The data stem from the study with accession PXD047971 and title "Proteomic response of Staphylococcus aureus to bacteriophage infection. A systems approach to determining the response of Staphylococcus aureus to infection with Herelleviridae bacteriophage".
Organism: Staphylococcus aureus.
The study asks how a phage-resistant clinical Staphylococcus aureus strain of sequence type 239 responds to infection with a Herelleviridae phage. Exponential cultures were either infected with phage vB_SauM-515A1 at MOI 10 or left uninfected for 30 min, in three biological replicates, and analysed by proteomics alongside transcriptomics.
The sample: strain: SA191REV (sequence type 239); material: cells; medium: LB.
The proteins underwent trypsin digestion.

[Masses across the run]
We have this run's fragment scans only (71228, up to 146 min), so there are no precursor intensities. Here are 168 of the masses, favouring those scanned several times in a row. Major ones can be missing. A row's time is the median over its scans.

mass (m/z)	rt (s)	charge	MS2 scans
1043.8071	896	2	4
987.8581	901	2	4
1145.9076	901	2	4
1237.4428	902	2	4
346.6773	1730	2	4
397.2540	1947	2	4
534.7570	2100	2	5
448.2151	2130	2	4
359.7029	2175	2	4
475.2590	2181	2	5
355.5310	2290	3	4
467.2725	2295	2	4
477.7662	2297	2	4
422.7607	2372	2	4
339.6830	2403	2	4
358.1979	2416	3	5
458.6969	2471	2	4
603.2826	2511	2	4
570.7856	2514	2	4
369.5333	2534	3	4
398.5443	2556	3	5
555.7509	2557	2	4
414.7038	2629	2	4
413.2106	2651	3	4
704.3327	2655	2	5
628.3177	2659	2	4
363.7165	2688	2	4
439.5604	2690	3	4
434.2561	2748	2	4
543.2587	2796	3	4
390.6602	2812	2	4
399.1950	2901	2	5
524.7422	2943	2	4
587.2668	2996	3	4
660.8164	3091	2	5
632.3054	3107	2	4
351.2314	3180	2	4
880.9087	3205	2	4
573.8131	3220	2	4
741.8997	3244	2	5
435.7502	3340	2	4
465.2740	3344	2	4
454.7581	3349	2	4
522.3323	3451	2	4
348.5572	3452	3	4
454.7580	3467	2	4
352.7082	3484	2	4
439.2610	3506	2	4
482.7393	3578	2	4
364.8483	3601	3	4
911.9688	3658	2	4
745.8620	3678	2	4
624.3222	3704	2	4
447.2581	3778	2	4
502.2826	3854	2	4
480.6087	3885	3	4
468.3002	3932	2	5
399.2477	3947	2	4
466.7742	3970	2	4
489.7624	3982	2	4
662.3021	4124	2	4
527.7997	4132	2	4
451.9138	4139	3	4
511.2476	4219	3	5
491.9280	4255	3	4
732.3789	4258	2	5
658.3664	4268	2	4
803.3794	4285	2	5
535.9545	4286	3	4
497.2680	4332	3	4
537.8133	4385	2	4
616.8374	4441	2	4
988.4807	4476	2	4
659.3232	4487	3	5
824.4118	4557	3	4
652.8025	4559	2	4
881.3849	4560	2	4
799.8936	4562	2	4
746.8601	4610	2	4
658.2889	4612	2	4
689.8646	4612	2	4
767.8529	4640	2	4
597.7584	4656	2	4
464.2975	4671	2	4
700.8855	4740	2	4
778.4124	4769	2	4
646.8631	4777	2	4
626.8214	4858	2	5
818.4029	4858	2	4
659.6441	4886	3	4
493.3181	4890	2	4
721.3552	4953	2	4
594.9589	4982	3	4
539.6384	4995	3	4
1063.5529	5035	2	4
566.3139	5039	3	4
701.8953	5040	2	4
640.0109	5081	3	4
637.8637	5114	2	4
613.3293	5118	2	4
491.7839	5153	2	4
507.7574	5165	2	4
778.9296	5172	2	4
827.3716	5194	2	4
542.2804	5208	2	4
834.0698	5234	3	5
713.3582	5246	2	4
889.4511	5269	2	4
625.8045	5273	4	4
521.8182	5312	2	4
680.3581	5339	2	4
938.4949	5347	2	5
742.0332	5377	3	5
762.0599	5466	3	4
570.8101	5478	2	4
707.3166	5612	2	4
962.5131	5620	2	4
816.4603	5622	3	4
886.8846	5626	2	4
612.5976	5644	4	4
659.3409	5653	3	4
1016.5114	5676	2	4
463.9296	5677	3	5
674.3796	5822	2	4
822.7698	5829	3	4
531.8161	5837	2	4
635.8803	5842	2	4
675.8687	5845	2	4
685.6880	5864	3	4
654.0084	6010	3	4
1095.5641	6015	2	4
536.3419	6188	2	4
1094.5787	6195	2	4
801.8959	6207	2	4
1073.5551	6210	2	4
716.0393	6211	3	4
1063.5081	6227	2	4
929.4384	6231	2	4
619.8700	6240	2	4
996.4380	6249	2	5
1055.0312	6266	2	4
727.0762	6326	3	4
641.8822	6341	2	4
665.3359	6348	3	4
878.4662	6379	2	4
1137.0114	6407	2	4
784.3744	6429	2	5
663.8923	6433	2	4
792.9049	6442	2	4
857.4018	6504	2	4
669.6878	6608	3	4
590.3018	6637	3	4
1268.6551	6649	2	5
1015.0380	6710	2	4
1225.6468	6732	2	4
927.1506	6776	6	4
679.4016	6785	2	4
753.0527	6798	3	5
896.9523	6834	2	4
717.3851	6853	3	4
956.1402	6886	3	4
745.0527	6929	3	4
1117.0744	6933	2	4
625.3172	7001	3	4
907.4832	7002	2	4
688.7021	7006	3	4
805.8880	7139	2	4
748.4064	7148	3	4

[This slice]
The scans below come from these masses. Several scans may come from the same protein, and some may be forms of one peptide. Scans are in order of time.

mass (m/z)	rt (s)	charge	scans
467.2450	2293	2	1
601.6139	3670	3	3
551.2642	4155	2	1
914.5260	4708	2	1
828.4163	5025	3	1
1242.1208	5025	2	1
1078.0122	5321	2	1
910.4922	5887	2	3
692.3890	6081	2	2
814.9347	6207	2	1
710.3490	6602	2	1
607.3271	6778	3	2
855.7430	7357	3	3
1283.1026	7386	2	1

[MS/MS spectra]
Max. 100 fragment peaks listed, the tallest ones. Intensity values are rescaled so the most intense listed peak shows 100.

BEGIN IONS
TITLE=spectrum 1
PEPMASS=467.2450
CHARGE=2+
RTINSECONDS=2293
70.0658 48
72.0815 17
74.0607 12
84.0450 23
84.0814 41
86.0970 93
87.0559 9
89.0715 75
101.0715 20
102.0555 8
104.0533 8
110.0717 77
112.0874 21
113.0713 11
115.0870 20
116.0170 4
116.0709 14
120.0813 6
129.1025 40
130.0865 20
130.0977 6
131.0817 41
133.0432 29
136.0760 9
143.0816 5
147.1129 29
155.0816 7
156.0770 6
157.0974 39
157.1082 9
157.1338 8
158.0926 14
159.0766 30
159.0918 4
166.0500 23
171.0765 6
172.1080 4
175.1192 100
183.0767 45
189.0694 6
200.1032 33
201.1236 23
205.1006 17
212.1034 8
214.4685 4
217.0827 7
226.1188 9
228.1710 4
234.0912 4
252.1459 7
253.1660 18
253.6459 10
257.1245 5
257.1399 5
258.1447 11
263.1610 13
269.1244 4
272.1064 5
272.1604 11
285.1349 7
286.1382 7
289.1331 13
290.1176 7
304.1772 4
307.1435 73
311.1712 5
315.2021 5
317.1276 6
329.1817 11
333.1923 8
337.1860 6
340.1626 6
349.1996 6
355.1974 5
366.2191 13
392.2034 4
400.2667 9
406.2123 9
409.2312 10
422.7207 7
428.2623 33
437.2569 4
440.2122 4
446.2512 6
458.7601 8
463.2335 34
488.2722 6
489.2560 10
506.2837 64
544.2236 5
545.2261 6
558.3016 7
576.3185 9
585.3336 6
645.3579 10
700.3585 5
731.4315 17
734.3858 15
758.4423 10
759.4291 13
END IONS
Fragment assignments: 147.1129 is y1 +K | 307.1435 is y2 +C[Carbamidomethyl] | 406.2123 is y3 +V | 463.2335 is y4 +G | 576.3185 is y5 +I | 734.3858 is y7 +GT | 200.1032 is b2 +AQ | 257.1245 is b3 +G | 129.1025 is y1-H2O | 130.0865 is y1-NH3 | 289.1331 is y2-H2O | 290.1176 is y2-NH3 | 422.7207 is y8-H2O^2+ | 183.0767 is b2-NH3 | 340.1626 is b4-H2O | 172.1080 is a2 | 272.1604 is GTI internal | 317.1276 is GVC[Carbamidomethyl] internal | 329.1817 is GTIG internal | 72.0815 is immonium V | 74.0607 is immonium T | 84.0450 is immonium Q-NH3 | 84.0814 is immonium K-NH3 | 86.0970 is immonium L/I | 101.0715 is immonium Q | 133.0432 is immonium C(cam)
Top hit: AQGTIGVC[Carbamidomethyl]K
Probability correct: 99%
Source protein: Phosphoglycerate kinase (pgk, P68820)

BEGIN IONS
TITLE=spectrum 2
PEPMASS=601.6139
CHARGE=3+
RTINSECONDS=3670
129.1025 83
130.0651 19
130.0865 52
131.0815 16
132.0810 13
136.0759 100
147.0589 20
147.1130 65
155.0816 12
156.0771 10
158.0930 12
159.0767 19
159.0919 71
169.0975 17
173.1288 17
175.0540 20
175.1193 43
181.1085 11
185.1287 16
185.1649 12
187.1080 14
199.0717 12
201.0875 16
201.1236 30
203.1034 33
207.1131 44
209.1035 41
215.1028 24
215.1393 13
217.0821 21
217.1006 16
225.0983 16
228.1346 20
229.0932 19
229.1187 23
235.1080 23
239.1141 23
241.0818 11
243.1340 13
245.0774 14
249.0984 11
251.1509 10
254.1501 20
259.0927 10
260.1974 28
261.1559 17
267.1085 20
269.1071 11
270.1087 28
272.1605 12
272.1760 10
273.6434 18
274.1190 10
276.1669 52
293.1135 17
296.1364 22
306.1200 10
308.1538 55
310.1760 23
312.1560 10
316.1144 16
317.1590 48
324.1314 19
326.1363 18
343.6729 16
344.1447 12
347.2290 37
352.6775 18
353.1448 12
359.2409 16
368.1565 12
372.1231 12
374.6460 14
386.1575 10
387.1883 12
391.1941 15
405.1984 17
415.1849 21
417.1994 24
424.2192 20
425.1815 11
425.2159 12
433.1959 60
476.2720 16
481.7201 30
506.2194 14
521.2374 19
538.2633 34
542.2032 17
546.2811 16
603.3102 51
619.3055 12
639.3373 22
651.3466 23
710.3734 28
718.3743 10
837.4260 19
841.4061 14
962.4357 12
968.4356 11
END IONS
Fragment assignments: 147.1130 is y1 +K | 260.1974 is y2 +L | 347.2290 is y3 +S | 476.2720 is y4 +E | 639.3373 is y5 +Y | 710.3734 is y6 +A | 841.4061 is y7 +M | 209.1035 is b2 +HA | 296.1364 is b3 +S | 433.1959 is b4 +H | 217.1006 is b4^2+ | 546.2811 is b5 +L | 273.6434 is b5^2+ | 317.1590 is b6^2+ +S | 352.6775 is b7^2+ +A | 417.1994 is b8^2+ +E | 962.4357 is b9 +E | 481.7201 is b9^2+ | 129.1025 is y1-H2O | 130.0865 is y1-NH3 | 415.1849 is b4-H2O | 308.1538 is b6-H2O^2+ | 343.6729 is b7-H2O^2+ | 181.1085 is a2 | 405.1984 is a4 | 254.1501 is LSA-H2O internal | 272.1605 is LSA internal | 425.2159 is SHLS internal | 136.0759 is immonium Y
Top hit: HASHLSAEEMAYESLK
Probability correct: 90%
Source protein: ATP-dependent protease subunit HslV (hslV, P65796)

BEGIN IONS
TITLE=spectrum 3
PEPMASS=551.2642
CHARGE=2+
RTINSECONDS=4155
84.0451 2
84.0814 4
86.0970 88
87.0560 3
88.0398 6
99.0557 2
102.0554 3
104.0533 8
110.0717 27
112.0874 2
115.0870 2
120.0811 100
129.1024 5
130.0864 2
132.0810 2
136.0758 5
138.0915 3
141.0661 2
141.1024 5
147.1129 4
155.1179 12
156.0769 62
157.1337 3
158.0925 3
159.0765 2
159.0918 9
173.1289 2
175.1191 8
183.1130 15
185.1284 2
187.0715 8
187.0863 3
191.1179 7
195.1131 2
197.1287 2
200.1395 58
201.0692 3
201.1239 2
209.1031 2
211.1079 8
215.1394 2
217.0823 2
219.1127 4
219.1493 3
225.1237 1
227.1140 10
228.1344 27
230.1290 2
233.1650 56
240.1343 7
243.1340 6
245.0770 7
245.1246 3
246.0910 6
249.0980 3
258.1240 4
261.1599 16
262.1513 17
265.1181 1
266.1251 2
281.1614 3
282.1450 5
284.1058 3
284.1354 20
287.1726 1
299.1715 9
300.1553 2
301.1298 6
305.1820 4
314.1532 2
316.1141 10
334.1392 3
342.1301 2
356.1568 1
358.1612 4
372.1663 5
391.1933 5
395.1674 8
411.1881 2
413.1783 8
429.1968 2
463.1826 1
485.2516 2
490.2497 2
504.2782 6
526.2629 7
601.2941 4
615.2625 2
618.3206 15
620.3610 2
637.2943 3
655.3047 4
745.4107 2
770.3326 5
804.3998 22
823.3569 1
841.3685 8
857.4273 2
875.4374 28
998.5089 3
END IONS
Fragment assignments: 156.0769 is y1 +H | 227.1140 is y2 +A | 284.1354 is y3 +G | 413.1783 is y4 +E | 526.2629 is y5 +L | 655.3047 is y6 +E | 770.3326 is y7 +D | 841.3685 is y8 +A | 261.1599 is b2 +LF | 209.1031 is y2-H2O | 266.1251 is y3-H2O | 395.1674 is y4-H2O | 637.2943 is y6-H2O | 823.3569 is y8-H2O | 233.1650 is a2 | 159.0765 is AD-CO internal | 187.0715 is AD internal | 191.1179 is FA-CO internal | 215.1394 is EL-CO internal | 217.0823 is DE-CO internal | 219.1127 is FA internal | 225.1237 is EL-H2O internal | 243.1340 is EL internal | 245.0770 is DE internal | 282.1450 is LEG-H2O internal | 300.1553 is LEG internal | 316.1141 is ADE internal | 334.1392 is FAD internal | 358.1612 is DEL internal | 429.1968 is ADEL internal | 463.1826 is FADE internal | 84.0451 is immonium E-H2O | 86.0970 is immonium L/I | 88.0398 is immonium D | 102.0554 is immonium E | 110.0717 is immonium H | 120.0811 is immonium F
Top hit: LFADELEGAH
Probability correct: 99%
Source protein: Phosphoglycerate kinase (pgk, P68820)

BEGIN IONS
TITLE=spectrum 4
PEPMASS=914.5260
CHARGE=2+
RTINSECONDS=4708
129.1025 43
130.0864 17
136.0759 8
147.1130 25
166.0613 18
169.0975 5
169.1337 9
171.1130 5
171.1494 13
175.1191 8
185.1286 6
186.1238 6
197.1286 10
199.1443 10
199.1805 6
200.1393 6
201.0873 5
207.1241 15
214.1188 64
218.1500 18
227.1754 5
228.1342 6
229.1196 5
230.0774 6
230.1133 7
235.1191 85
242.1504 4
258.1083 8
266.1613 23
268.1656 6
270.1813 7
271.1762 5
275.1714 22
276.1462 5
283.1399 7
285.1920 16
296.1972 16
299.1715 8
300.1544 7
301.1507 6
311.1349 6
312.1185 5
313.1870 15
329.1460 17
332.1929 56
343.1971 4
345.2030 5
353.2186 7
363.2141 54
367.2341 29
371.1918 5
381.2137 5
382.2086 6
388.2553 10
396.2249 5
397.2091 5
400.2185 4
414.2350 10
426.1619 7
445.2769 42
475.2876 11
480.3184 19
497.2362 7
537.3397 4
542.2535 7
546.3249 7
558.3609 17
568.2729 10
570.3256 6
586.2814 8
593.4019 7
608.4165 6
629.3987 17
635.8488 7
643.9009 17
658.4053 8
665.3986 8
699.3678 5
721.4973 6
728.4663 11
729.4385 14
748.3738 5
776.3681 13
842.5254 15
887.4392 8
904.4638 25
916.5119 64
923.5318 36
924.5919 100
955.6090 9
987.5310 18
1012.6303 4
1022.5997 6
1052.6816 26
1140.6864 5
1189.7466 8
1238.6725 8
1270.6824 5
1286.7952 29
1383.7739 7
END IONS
Fragment assignments: 147.1130 is y1 +K | 218.1500 is y2 +A | 275.1714 is y3 +G | 332.1929 is y4 +G | 445.2769 is y5 +L | 558.3609 is y6 +I | 629.3987 is y7 +A | 728.4663 is y8 +V | 924.5919 is y10 +PV | 1052.6816 is y11 +K | 1189.7466 is y12 +H | 1286.7952 is y13 +P | 643.9009 is y13^2+ | 214.1188 is b3 +GGV | 313.1870 is b4 +V | 542.2535 is b6 +ND | 776.3681 is b8 +PH | 904.4638 is b9 +K | 1270.6824 is b13 | 635.8488 is b13^2+ | 1383.7739 is b14 +I | 129.1025 is y1-H2O | 130.0864 is y1-NH3 | 200.1393 is y2-H2O | 887.4392 is b9-NH3 | 186.1238 is a3 | 285.1920 is a4 | 748.3738 is a8 | 228.1342 is LGG internal | 270.1813 is VVA internal | 296.1972 is PVV internal | 299.1715 is LGGA internal | 329.1460 is VND internal | 363.2141 is PHK internal | 367.2341 is PVVA internal | 480.3184 is PVVAI internal | 593.4019 is PVVAIL internal | 658.4053 is PHKPVV internal
Top hit: GGVVNDPHKPVVAILGGAK
Probability correct: 99%
Source protein: Phosphoglycerate kinase (pgk, P68820)

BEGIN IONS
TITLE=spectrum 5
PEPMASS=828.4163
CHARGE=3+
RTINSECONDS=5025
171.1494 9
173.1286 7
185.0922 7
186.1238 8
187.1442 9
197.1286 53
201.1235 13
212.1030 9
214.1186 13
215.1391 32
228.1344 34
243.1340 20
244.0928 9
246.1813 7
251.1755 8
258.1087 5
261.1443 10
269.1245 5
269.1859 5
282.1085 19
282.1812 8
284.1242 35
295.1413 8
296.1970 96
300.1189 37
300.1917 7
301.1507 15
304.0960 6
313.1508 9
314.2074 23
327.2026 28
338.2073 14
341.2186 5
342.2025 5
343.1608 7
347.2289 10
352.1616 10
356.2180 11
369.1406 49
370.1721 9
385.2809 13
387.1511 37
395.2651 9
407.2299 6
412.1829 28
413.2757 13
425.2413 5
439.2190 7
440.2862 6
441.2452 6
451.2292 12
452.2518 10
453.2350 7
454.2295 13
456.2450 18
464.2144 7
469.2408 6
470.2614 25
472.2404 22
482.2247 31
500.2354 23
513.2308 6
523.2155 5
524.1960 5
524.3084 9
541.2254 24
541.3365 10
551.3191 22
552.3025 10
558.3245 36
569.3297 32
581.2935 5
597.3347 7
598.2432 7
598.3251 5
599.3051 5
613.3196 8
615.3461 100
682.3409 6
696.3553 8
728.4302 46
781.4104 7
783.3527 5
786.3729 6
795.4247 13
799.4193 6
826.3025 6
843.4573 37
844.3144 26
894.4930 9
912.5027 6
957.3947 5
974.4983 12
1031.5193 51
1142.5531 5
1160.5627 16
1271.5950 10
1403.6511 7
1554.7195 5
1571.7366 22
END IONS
Fragment assignments: 246.1813 is y2 +VK | 347.2289 is y3 +T | 558.3245 is y5 +PN | 615.3461 is y6 +G | 728.4302 is y7 +I | 843.4573 is y8 +D | 974.4983 is y9 +M | 1031.5193 is y10 +G | 1160.5627 is y11 +E | 1403.6511 is y13 +DQ | 1571.7366 is y15 +PA | 786.3729 is y15^2+ | 215.1391 is b2 +IT | 314.2074 is b3 +V | 413.2757 is b4 +V | 799.4193 is b8 | 912.5027 is b9 +I | 597.3347 is y6-H2O | 598.3251 is y6-NH3 | 1142.5531 is y11-H2O | 1271.5950 is y12-NH3 | 1554.7195 is y15-NH3 | 197.1286 is b2-H2O | 296.1970 is b3-H2O | 395.2651 is b4-H2O | 781.4104 is b8-H2O | 894.4930 is b9-H2O | 187.1442 is a2 | 385.2809 is a4 | 173.1286 is TV-CO internal | 185.0922 is PS internal | 201.1235 is TV internal | 212.1030 is PN internal | 244.0928 is DQ internal | 258.1087 is QE internal | 269.1245 is GPN internal | 282.1085 is PSD-H2O internal | 282.1812 is IPA internal | 284.1242 is PAD internal | 295.1413 is PNT-H2O internal | 300.1189 is PSD internal | 300.1917 is TVV internal | 304.0960 is GMD internal | 313.1508 is PNT internal | 370.1721 is GPNT internal | 387.1511 is PSDS internal | 412.1829 is PADQ internal | 500.2354 is PSDSI internal | 541.2254 is PADQE internal | 598.2432 is PADQEG internal
Top hit: ITVVPSDSIPADQEGMDIGPNTVK
Probability correct: 99%
Source protein: Phosphoglycerate kinase (pgk, P68820)

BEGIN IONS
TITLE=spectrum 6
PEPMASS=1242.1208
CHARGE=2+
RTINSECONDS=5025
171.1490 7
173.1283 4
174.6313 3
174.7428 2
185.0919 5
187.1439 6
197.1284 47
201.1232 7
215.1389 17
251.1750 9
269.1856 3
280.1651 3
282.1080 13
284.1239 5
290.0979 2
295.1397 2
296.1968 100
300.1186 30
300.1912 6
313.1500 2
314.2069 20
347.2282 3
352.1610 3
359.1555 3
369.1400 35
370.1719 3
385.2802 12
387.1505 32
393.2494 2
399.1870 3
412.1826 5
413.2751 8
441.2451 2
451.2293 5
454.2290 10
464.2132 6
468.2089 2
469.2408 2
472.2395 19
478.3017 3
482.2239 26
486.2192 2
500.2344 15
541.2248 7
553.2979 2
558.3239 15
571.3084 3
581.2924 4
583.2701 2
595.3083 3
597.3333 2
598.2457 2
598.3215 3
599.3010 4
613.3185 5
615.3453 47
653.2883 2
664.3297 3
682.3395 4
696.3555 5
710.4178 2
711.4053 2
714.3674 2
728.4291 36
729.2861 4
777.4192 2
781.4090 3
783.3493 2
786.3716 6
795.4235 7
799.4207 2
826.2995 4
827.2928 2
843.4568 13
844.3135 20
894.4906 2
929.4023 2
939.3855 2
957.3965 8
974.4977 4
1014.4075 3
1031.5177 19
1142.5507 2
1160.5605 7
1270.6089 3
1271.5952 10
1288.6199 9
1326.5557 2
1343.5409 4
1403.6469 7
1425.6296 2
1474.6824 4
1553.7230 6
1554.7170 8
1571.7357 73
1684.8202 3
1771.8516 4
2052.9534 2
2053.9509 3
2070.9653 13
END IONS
The same neutral mass as scan 5, at another charge and at about the same time. Shared peaks include that scan's y7, y8, y9, y10, y11, y13, y15 and y15^2+.
Fragment assignments: 347.2282 is y3 +TVK | 558.3239 is y5 +PN | 615.3453 is y6 +G | 728.4291 is y7 +I | 843.4568 is y8 +D | 974.4977 is y9 +M | 1031.5177 is y10 +G | 1160.5605 is y11 +E | 1288.6199 is y12 +Q | 1403.6469 is y13 +D | 1474.6824 is y14 +A | 1571.7357 is y15 +P | 786.3716 is y15^2+ | 1684.8202 is y16 +I | 1771.8516 is y17 +S | 2070.9653 is y20 +PSD | 215.1389 is b2 +IT | 314.2069 is b3 +V | 413.2751 is b4 +V | 799.4207 is b8 | 597.3333 is y6-H2O | 598.3215 is y6-NH3 | 710.4178 is y7-H2O | 711.4053 is y7-NH3 | 1142.5507 is y11-H2O | 1270.6089 is y12-H2O | 1271.5952 is y12-NH3 | 1553.7230 is y15-H2O | 1554.7170 is y15-NH3 | 2052.9534 is y20-H2O | 2053.9509 is y20-NH3 | 197.1284 is b2-H2O | 296.1968 is b3-H2O | 781.4090 is b8-H2O | 894.4906 is b9-H2O | 187.1439 is a2 | 385.2802 is a4 | 173.1283 is TV-CO internal | 185.0919 is PS internal | 201.1232 is TV internal | 282.1080 is PSD-H2O internal | 284.1239 is PAD internal | 290.0979 is SDS internal | 295.1397 is PNT-H2O internal | 300.1186 is PSD internal | 300.1912 is TVV internal | 313.1500 is PNT internal | 370.1719 is GPNT internal | 387.1505 is PSDS internal | 399.1870 is VPSD internal | 412.1826 is PADQ internal | 500.2344 is PSDSI internal | 541.2248 is PADQE internal | 598.2457 is PADQEG internal
Top hit: ITVVPSDSIPADQEGMDIGPNTVK
Probability correct: 99%
Source protein: Phosphoglycerate kinase (pgk, P68820)

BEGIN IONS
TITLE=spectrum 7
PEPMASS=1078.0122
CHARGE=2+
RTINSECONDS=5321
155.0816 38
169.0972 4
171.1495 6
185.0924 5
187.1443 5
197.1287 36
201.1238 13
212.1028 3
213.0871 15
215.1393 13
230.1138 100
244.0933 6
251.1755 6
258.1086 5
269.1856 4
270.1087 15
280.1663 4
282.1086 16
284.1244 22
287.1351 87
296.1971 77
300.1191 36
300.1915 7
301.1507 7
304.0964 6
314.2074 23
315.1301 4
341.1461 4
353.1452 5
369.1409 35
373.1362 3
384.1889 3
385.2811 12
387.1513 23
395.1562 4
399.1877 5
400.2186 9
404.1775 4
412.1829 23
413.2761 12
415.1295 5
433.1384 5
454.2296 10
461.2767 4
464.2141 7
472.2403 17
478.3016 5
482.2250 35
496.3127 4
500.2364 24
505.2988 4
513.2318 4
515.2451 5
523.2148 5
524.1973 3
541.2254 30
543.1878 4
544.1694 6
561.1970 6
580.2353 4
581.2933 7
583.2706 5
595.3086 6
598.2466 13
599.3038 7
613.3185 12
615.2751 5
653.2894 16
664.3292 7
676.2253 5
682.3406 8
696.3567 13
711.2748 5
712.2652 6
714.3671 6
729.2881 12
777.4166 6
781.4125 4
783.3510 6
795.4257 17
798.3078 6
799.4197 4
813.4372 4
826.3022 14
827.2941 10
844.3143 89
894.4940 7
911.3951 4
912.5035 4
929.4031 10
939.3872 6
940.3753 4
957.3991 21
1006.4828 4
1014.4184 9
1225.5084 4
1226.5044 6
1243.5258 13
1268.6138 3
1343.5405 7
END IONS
Relative to scan 6, the neutral mass is about 328.22 Da lighter. The peaks in common include that scan's b2, b3, b4 and b8. Moved by the same mass: that scan's y5 to 230.1138 (y2 here), y6 to 287.1351 (y3 here), y7 to 400.2186 (y4 here), y8 to 515.2451 (y5 here), y15 to 1243.5258 (y12 here).
Fragment assignments: 230.1138 is y2 +PN | 287.1351 is y3 +G | 400.2186 is y4 +I | 515.2451 is y5 +D | 1243.5258 is y12 | 215.1393 is b2 +IT | 314.2074 is b3 +V | 413.2761 is b4 +V | 799.4197 is b8 | 912.5035 is b9 +I | 212.1028 is y2-H2O | 213.0871 is y2-NH3 | 270.1087 is y3-NH3 | 1225.5084 is y12-H2O | 1226.5044 is y12-NH3 | 197.1287 is b2-H2O | 296.1971 is b3-H2O | 781.4125 is b8-H2O | 894.4940 is b9-H2O | 187.1443 is a2 | 385.2811 is a4 | 282.1086 is PSD-H2O internal | 284.1244 is PAD internal | 300.1191 is PSD internal | 300.1915 is TVV internal | 304.0964 is GMD internal | 315.1301 is ADQ internal | 373.1362 is DQE internal | 387.1513 is PSDS internal | 399.1877 is VPSD internal | 412.1829 is PADQ internal | 433.1384 is EGMD internal | 500.2364 is PSDSI internal | 541.2254 is PADQE internal | 598.2466 is PADQEG internal
Top hit: ITVVPSDSIPADQEGMDIGPN
Probability correct: 90%
Source protein: Phosphoglycerate kinase (pgk, P68820)

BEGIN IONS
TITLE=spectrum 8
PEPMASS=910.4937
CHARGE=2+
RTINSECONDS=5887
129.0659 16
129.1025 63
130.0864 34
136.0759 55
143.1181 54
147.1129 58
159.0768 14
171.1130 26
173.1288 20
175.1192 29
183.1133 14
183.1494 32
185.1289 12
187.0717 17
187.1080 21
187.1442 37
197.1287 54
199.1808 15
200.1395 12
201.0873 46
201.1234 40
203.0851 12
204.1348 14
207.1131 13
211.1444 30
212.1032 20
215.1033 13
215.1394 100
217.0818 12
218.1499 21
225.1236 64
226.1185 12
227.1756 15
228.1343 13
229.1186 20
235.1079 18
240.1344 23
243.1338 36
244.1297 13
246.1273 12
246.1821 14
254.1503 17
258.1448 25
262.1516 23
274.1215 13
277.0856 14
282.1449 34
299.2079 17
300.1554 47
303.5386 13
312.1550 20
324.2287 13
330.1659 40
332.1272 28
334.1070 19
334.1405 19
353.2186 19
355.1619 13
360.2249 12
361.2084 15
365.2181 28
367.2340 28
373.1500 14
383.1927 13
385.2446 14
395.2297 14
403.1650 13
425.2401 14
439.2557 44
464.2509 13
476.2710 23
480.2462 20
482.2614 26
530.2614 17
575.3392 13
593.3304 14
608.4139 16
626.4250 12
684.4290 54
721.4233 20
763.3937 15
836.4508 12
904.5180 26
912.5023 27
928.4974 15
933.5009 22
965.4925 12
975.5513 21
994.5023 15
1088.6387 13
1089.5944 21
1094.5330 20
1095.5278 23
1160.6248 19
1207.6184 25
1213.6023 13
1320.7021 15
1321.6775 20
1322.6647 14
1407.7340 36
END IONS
Fragment assignments: 147.1129 is y1 +K | 218.1499 is y2 +A | 365.2181 is y3 +F | 480.2462 is y4 +D | 593.3304 is y5 +I | 721.4233 is y6 +K | 836.4508 is y7 +D | 965.4925 is y8 +E | 1094.5330 is y9 +E | 1207.6184 is y10 +L | 1320.7021 is y11 +L | 1407.7340 is y12 +S | 243.1338 is b2 +EI | 300.1554 is b3 +G | 129.1025 is y1-H2O | 130.0864 is y1-NH3 | 200.1395 is y2-H2O | 201.1234 is y2-NH3 | 225.1236 is b2-H2O | 282.1449 is b3-H2O | 395.2297 is b4-H2O | 482.2614 is b5-H2O | 215.1394 is a2 | 240.1344 is GIS-H2O internal | 258.1448 is GIS internal | 334.1405 is DFA internal | 1095.5278 is y9 isotope
Top hit: EIGISLLEEDKIDFAK
Probability correct: 90%
Source protein: Phosphoglycerate kinase (pgk, P68820)

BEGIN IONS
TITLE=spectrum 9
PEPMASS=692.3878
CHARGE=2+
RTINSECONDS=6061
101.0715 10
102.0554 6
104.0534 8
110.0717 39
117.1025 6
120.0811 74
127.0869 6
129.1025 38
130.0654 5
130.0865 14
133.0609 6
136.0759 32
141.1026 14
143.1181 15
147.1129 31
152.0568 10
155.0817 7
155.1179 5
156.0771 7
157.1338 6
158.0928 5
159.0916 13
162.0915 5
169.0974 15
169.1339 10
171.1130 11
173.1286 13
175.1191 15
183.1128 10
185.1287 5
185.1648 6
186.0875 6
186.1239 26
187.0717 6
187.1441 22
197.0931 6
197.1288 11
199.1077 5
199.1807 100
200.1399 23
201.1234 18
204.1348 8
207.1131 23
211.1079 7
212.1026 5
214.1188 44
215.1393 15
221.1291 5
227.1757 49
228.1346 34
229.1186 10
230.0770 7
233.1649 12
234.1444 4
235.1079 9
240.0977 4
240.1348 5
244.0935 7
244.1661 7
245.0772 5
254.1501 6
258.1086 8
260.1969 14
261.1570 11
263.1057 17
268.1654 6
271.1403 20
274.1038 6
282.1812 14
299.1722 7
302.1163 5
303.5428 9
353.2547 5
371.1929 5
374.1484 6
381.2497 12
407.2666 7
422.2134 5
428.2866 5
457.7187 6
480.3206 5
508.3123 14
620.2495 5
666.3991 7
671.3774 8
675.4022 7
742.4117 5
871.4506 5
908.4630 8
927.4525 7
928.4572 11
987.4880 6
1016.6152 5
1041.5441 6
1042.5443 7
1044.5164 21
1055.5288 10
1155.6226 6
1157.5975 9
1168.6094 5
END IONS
Fragment assignments: 147.1129 is y1 +K | 260.1969 is y2 +L | 407.2666 is y3 +F | 508.3123 is y4 +T | 671.3774 is y5 +Y | 742.4117 is y6 +A | 987.4880 is y9 +GGM | 1044.5164 is y10 +G | 1157.5975 is y11 +I | 227.1757 is b2 +II | 129.1025 is y1-H2O | 130.0865 is y1-NH3 | 199.1807 is a2 | 228.1346 is IGG internal | 104.0534 is immonium M | 120.0811 is immonium F | 136.0759 is immonium Y
Top hit: IIIGGGMAYTFLK
Probability correct: 99%
Source protein: Phosphoglycerate kinase (pgk, P68820)

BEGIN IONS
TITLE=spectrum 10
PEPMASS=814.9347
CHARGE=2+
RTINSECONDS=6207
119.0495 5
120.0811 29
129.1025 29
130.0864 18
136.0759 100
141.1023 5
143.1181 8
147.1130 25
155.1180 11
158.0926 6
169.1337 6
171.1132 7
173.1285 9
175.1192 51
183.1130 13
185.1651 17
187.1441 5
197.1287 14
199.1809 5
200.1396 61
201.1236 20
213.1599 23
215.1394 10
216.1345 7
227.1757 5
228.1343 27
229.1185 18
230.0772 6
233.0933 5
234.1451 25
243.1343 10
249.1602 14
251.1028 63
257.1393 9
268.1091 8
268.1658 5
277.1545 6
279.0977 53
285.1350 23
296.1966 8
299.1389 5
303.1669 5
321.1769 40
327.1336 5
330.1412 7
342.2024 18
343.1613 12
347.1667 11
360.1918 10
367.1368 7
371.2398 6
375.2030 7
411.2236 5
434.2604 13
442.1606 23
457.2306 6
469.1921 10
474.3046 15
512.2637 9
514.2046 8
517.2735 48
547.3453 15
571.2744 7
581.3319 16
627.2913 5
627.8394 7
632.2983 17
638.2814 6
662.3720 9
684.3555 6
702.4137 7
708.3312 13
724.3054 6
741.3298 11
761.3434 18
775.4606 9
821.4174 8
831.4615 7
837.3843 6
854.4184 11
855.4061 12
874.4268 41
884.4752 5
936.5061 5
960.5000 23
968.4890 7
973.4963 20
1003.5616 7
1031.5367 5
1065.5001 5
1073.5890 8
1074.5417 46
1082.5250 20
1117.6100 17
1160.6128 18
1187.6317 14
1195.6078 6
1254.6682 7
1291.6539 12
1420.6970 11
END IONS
Fragment assignments: no assignments
Top hit: unknown
Several fragments fit a peptide of similar m/z: DYYITVLEDAVGDR [z=2] - 175.1192 is y1 | 279.0977 is b2 | 347.1667 is y3 | 442.1606 is b3 | 517.2735 is y5 | 632.2983 is y6 | 761.3434 is y7 | 874.4268 is y8 | 973.4963 is y9 | 1074.5417 is y10 | 1187.6317 is y11

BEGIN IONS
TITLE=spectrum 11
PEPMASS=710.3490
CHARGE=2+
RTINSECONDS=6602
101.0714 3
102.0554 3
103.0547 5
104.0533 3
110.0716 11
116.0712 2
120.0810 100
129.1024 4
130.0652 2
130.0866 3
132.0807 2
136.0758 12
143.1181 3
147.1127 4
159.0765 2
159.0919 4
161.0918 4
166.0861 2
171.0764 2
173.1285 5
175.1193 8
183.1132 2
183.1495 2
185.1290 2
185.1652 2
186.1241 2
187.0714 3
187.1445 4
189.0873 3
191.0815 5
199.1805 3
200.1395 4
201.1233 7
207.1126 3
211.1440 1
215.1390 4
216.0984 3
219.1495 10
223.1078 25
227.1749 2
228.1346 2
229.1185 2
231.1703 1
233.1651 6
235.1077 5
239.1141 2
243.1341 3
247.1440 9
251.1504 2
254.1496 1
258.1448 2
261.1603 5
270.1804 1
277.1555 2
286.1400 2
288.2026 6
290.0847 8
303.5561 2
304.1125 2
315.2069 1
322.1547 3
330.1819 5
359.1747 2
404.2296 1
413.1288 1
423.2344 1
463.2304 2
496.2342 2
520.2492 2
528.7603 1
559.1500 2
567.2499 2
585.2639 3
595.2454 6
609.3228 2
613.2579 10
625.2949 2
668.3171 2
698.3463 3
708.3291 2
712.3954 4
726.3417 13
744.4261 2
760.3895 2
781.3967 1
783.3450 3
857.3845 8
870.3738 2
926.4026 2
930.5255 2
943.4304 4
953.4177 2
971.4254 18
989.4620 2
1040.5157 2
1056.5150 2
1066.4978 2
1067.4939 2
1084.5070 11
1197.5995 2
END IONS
Fragment assignments: 223.1078 is y2 +FG | 189.0873 is b2 +TS | 304.1125 is b3 +D | 613.2579 is b6 +ATH | 726.3417 is b7 +L | 857.3845 is b8 +M | 971.4254 is b9 +N | 1084.5070 is b10 +L | 1197.5995 is b11 +L | 171.0764 is b2-H2O | 595.2454 is b6-H2O | 708.3291 is b7-H2O | 953.4177 is b9-H2O | 1066.4978 is b10-H2O | 161.0918 is a2 | 585.2639 is a6 | 698.3463 is a7 | 943.4304 is a9 | 1056.5150 is a10 | 159.0765 is DA-CO internal | 187.0714 is DA internal | 199.1805 is LL-CO internal | 200.1395 is NL-CO internal | 227.1749 is LL internal | 228.1346 is NL internal | 233.1651 is LF-CO internal | 239.1141 is TH internal | 251.1504 is HL internal | 261.1603 is LF internal | 359.1747 is LMN internal | 423.2344 is ATHL internal | 496.2342 is HLMN internal | 104.0533 is immonium M | 110.0716 is immonium H | 120.0810 is immonium F | 1067.4939 is b10-H2O isotope
Top hit: TSDATHLMNLLFG
Probability correct: 99%
Source protein: Molybdopterin biosynthesis protein MoeB (D7S40_08965, A0A641A8E5)

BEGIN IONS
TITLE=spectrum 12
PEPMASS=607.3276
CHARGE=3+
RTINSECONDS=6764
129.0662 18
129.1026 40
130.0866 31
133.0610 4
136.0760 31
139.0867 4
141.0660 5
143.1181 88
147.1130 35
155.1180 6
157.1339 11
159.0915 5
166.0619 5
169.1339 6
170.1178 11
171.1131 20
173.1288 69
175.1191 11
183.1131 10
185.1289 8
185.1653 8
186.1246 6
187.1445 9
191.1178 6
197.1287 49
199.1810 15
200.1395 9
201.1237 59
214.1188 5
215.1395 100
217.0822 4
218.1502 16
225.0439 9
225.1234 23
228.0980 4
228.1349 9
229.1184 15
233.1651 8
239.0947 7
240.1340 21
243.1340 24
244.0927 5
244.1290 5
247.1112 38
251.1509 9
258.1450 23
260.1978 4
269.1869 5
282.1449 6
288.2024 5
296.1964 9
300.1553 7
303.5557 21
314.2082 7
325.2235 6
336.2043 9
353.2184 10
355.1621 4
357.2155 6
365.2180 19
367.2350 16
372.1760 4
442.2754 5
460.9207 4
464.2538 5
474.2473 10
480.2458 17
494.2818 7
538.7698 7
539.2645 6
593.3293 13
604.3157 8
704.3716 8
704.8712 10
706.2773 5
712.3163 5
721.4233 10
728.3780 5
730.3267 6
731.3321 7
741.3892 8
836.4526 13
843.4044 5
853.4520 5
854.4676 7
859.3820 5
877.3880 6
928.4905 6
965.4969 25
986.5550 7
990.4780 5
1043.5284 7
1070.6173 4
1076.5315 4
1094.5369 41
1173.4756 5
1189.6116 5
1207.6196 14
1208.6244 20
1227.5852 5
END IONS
The same neutral mass as scan 8, at another charge, but 15 min later. Recurring here: that scan's y3, y4, y5, y6, y7, y8, y9 and y10.
Fragment assignments: 147.1130 is y1 +K | 218.1502 is y2 +A | 365.2180 is y3 +F | 183.1131 is y3^2+ | 480.2458 is y4 +D | 593.3293 is y5 +I | 721.4233 is y6 +K | 836.4526 is y7 +D | 965.4969 is y8 +E | 1094.5369 is y9 +E | 1207.6196 is y10 +L | 604.3157 is y10^2+ | 704.3716 is y12^2+ +SL | 243.1340 is b2 +EI | 300.1553 is b3 +G | 728.3780 is b13^2+ | 129.1026 is y1-H2O | 130.0866 is y1-NH3 | 200.1395 is y2-H2O | 201.1237 is y2-NH3 | 474.2473 is y8-H2O^2+ | 1076.5315 is y9-H2O | 538.7698 is y9-H2O^2+ | 539.2645 is y9-NH3^2+ | 1189.6116 is y10-H2O | 225.1234 is b2-H2O | 282.1449 is b3-H2O | 215.1395 is a2 | 240.1340 is GIS-H2O internal | 258.1450 is GIS internal | 296.1964 is ISL-H2O internal | 314.2082 is ISL internal | 357.2155 is DKI internal | 372.1760 is LEE internal | 704.8712 is y12^2+ isotope | 1208.6244 is y10 isotope
Top hit: EIGISLLEEDKIDFAK
Probability correct: 99%
Source protein: Phosphoglycerate kinase (pgk, P68820)

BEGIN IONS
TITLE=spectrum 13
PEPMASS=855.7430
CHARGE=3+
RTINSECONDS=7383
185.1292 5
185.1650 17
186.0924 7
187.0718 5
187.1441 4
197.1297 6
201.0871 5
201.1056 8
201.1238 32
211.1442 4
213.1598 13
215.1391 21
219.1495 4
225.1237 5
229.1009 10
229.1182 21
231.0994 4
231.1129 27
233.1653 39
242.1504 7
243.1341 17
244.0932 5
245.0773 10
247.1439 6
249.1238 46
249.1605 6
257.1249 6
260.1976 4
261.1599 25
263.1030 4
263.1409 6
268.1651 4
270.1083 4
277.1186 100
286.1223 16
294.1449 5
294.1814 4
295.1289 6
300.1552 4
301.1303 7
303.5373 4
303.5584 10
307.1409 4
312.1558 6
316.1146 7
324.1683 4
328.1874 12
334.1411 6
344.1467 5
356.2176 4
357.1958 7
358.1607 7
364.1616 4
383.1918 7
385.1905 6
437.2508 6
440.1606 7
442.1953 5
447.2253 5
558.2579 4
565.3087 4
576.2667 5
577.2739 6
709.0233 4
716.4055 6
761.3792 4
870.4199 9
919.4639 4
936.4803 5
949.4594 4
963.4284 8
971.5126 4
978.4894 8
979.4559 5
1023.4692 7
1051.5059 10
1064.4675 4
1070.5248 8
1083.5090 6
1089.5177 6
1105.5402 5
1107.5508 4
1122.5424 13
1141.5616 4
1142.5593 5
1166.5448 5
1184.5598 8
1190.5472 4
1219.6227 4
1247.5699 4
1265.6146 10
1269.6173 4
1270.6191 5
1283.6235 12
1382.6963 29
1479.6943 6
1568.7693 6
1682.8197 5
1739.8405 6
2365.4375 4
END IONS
Fragment assignments: 295.1289 is y2 +EF | 442.1953 is y3 +F | 261.1599 is b2 +LF | 447.2253 is b4 +AD | 576.2667 is b5 +E | 1083.5090 is b10 | 1184.5598 is b11 +T | 1283.6235 is b12 +V | 1382.6963 is b13 +V | 1568.7693 is b14 +W | 1682.8197 is b15 +N | 1739.8405 is b16 +G | 870.4199 is b16^2+ | 277.1186 is y2-H2O | 558.2579 is b5-H2O | 1166.5448 is b11-H2O | 1265.6146 is b12-H2O | 233.1653 is a2 | 286.1223 is GPM internal | 300.1552 is LEG internal | 316.1146 is ADE internal | 334.1411 is FAD internal | 358.1607 is DEL internal | 385.1905 is PMGV internal | 437.2508 is HTVV internal
Top hit: LFADELEGAHTVVWNGPMGVFEF
Probability correct: 99%
Source protein: Phosphoglycerate kinase (pgk, P68820)

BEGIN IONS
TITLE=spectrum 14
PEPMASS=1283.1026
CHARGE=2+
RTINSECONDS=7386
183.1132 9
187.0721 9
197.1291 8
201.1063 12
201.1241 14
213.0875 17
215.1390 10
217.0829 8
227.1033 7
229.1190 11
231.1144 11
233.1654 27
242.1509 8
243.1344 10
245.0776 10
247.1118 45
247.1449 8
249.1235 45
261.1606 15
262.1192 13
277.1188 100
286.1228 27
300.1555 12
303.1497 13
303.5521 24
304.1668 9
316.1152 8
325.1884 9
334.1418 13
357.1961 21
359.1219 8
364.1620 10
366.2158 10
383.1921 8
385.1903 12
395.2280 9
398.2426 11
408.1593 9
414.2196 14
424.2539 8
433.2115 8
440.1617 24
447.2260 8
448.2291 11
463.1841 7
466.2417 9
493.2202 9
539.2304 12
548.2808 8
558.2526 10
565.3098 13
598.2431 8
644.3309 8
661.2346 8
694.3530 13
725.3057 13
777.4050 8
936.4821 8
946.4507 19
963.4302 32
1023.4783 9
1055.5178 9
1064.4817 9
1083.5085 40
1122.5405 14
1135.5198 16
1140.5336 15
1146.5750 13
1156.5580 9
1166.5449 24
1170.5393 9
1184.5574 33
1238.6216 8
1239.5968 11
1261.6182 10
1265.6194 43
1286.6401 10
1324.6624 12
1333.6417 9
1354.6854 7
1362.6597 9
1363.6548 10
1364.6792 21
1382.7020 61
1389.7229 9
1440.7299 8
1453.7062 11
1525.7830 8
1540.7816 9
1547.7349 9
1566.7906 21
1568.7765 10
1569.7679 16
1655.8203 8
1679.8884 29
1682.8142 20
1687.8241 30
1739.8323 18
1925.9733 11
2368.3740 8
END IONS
Same neutral mass as scan 13, at another charge and at about the same time. Recurring here: that scan's b2, b4, b10, b11, b13, b14, b15 and b16.
Fragment assignments: 261.1606 is b2 +LF | 447.2260 is b4 +AD | 946.4507 is b9 | 1083.5085 is b10 +H | 1184.5574 is b11 +T | 1382.7020 is b13 +VV | 1568.7765 is b14 +W | 1682.8142 is b15 +N | 1739.8323 is b16 +G | 277.1188 is y2-H2O | 1363.6548 is y12-H2O | 558.2526 is b5-H2O | 1166.5449 is b11-H2O | 1265.6194 is b12-H2O | 1364.6792 is b13-H2O | 233.1654 is a2 | 1055.5178 is a10 | 1156.5580 is a11 | 1540.7816 is a14 | 286.1228 is GPM internal | 300.1555 is LEG internal | 304.1668 is GVF internal | 316.1152 is ADE internal | 334.1418 is FAD internal | 385.1903 is PMGV internal | 463.1841 is FADE internal | 1569.7679 is b14 isotope
Top hit: LFADELEGAHTVVWNGPMGVFEF
Probability correct: 90%
Source protein: Phosphoglycerate kinase (pgk, P68820)

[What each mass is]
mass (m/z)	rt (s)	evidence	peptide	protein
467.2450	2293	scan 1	AQGTIGVC[Carbamidomethyl]K	pgk
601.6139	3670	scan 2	HASHLSAEEMAYESLK	hslV
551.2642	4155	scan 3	LFADELEGAH	pgk
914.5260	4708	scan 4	GGVVNDPHKPVVAILGGAK	pgk
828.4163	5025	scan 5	ITVVPSDSIPADQEGMDIGPNTVK	pgk
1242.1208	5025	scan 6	ITVVPSDSIPADQEGMDIGPNTVK	pgk
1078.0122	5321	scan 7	ITVVPSDSIPADQEGMDIGPN	pgk
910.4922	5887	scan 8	EIGISLLEEDKIDFAK	pgk
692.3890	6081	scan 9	IIIGGGMAYTFLK	pgk
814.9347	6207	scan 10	no label	-
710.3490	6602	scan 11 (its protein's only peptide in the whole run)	TSDATHLMNLLFG	Molybdopterin biosynthesis protein MoeB (A0A641A8E5) (rests on one peptide)
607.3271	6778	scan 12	EIGISLLEEDKIDFAK	pgk
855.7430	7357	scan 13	LFADELEGAHTVVWNGPMGVFEF	pgk
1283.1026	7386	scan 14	LFADELEGAHTVVWNGPMGVFEF	pgk

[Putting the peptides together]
- Scans 1, 3, 4, 5, 6, 7, 8, 9, 12, 13 and 14: 8 peptides of Phosphoglycerate kinase (pgk, P68820). These scans cover residues 184-202, 220-232, 237-252, 280-326 and 330-338 of its 396 residues.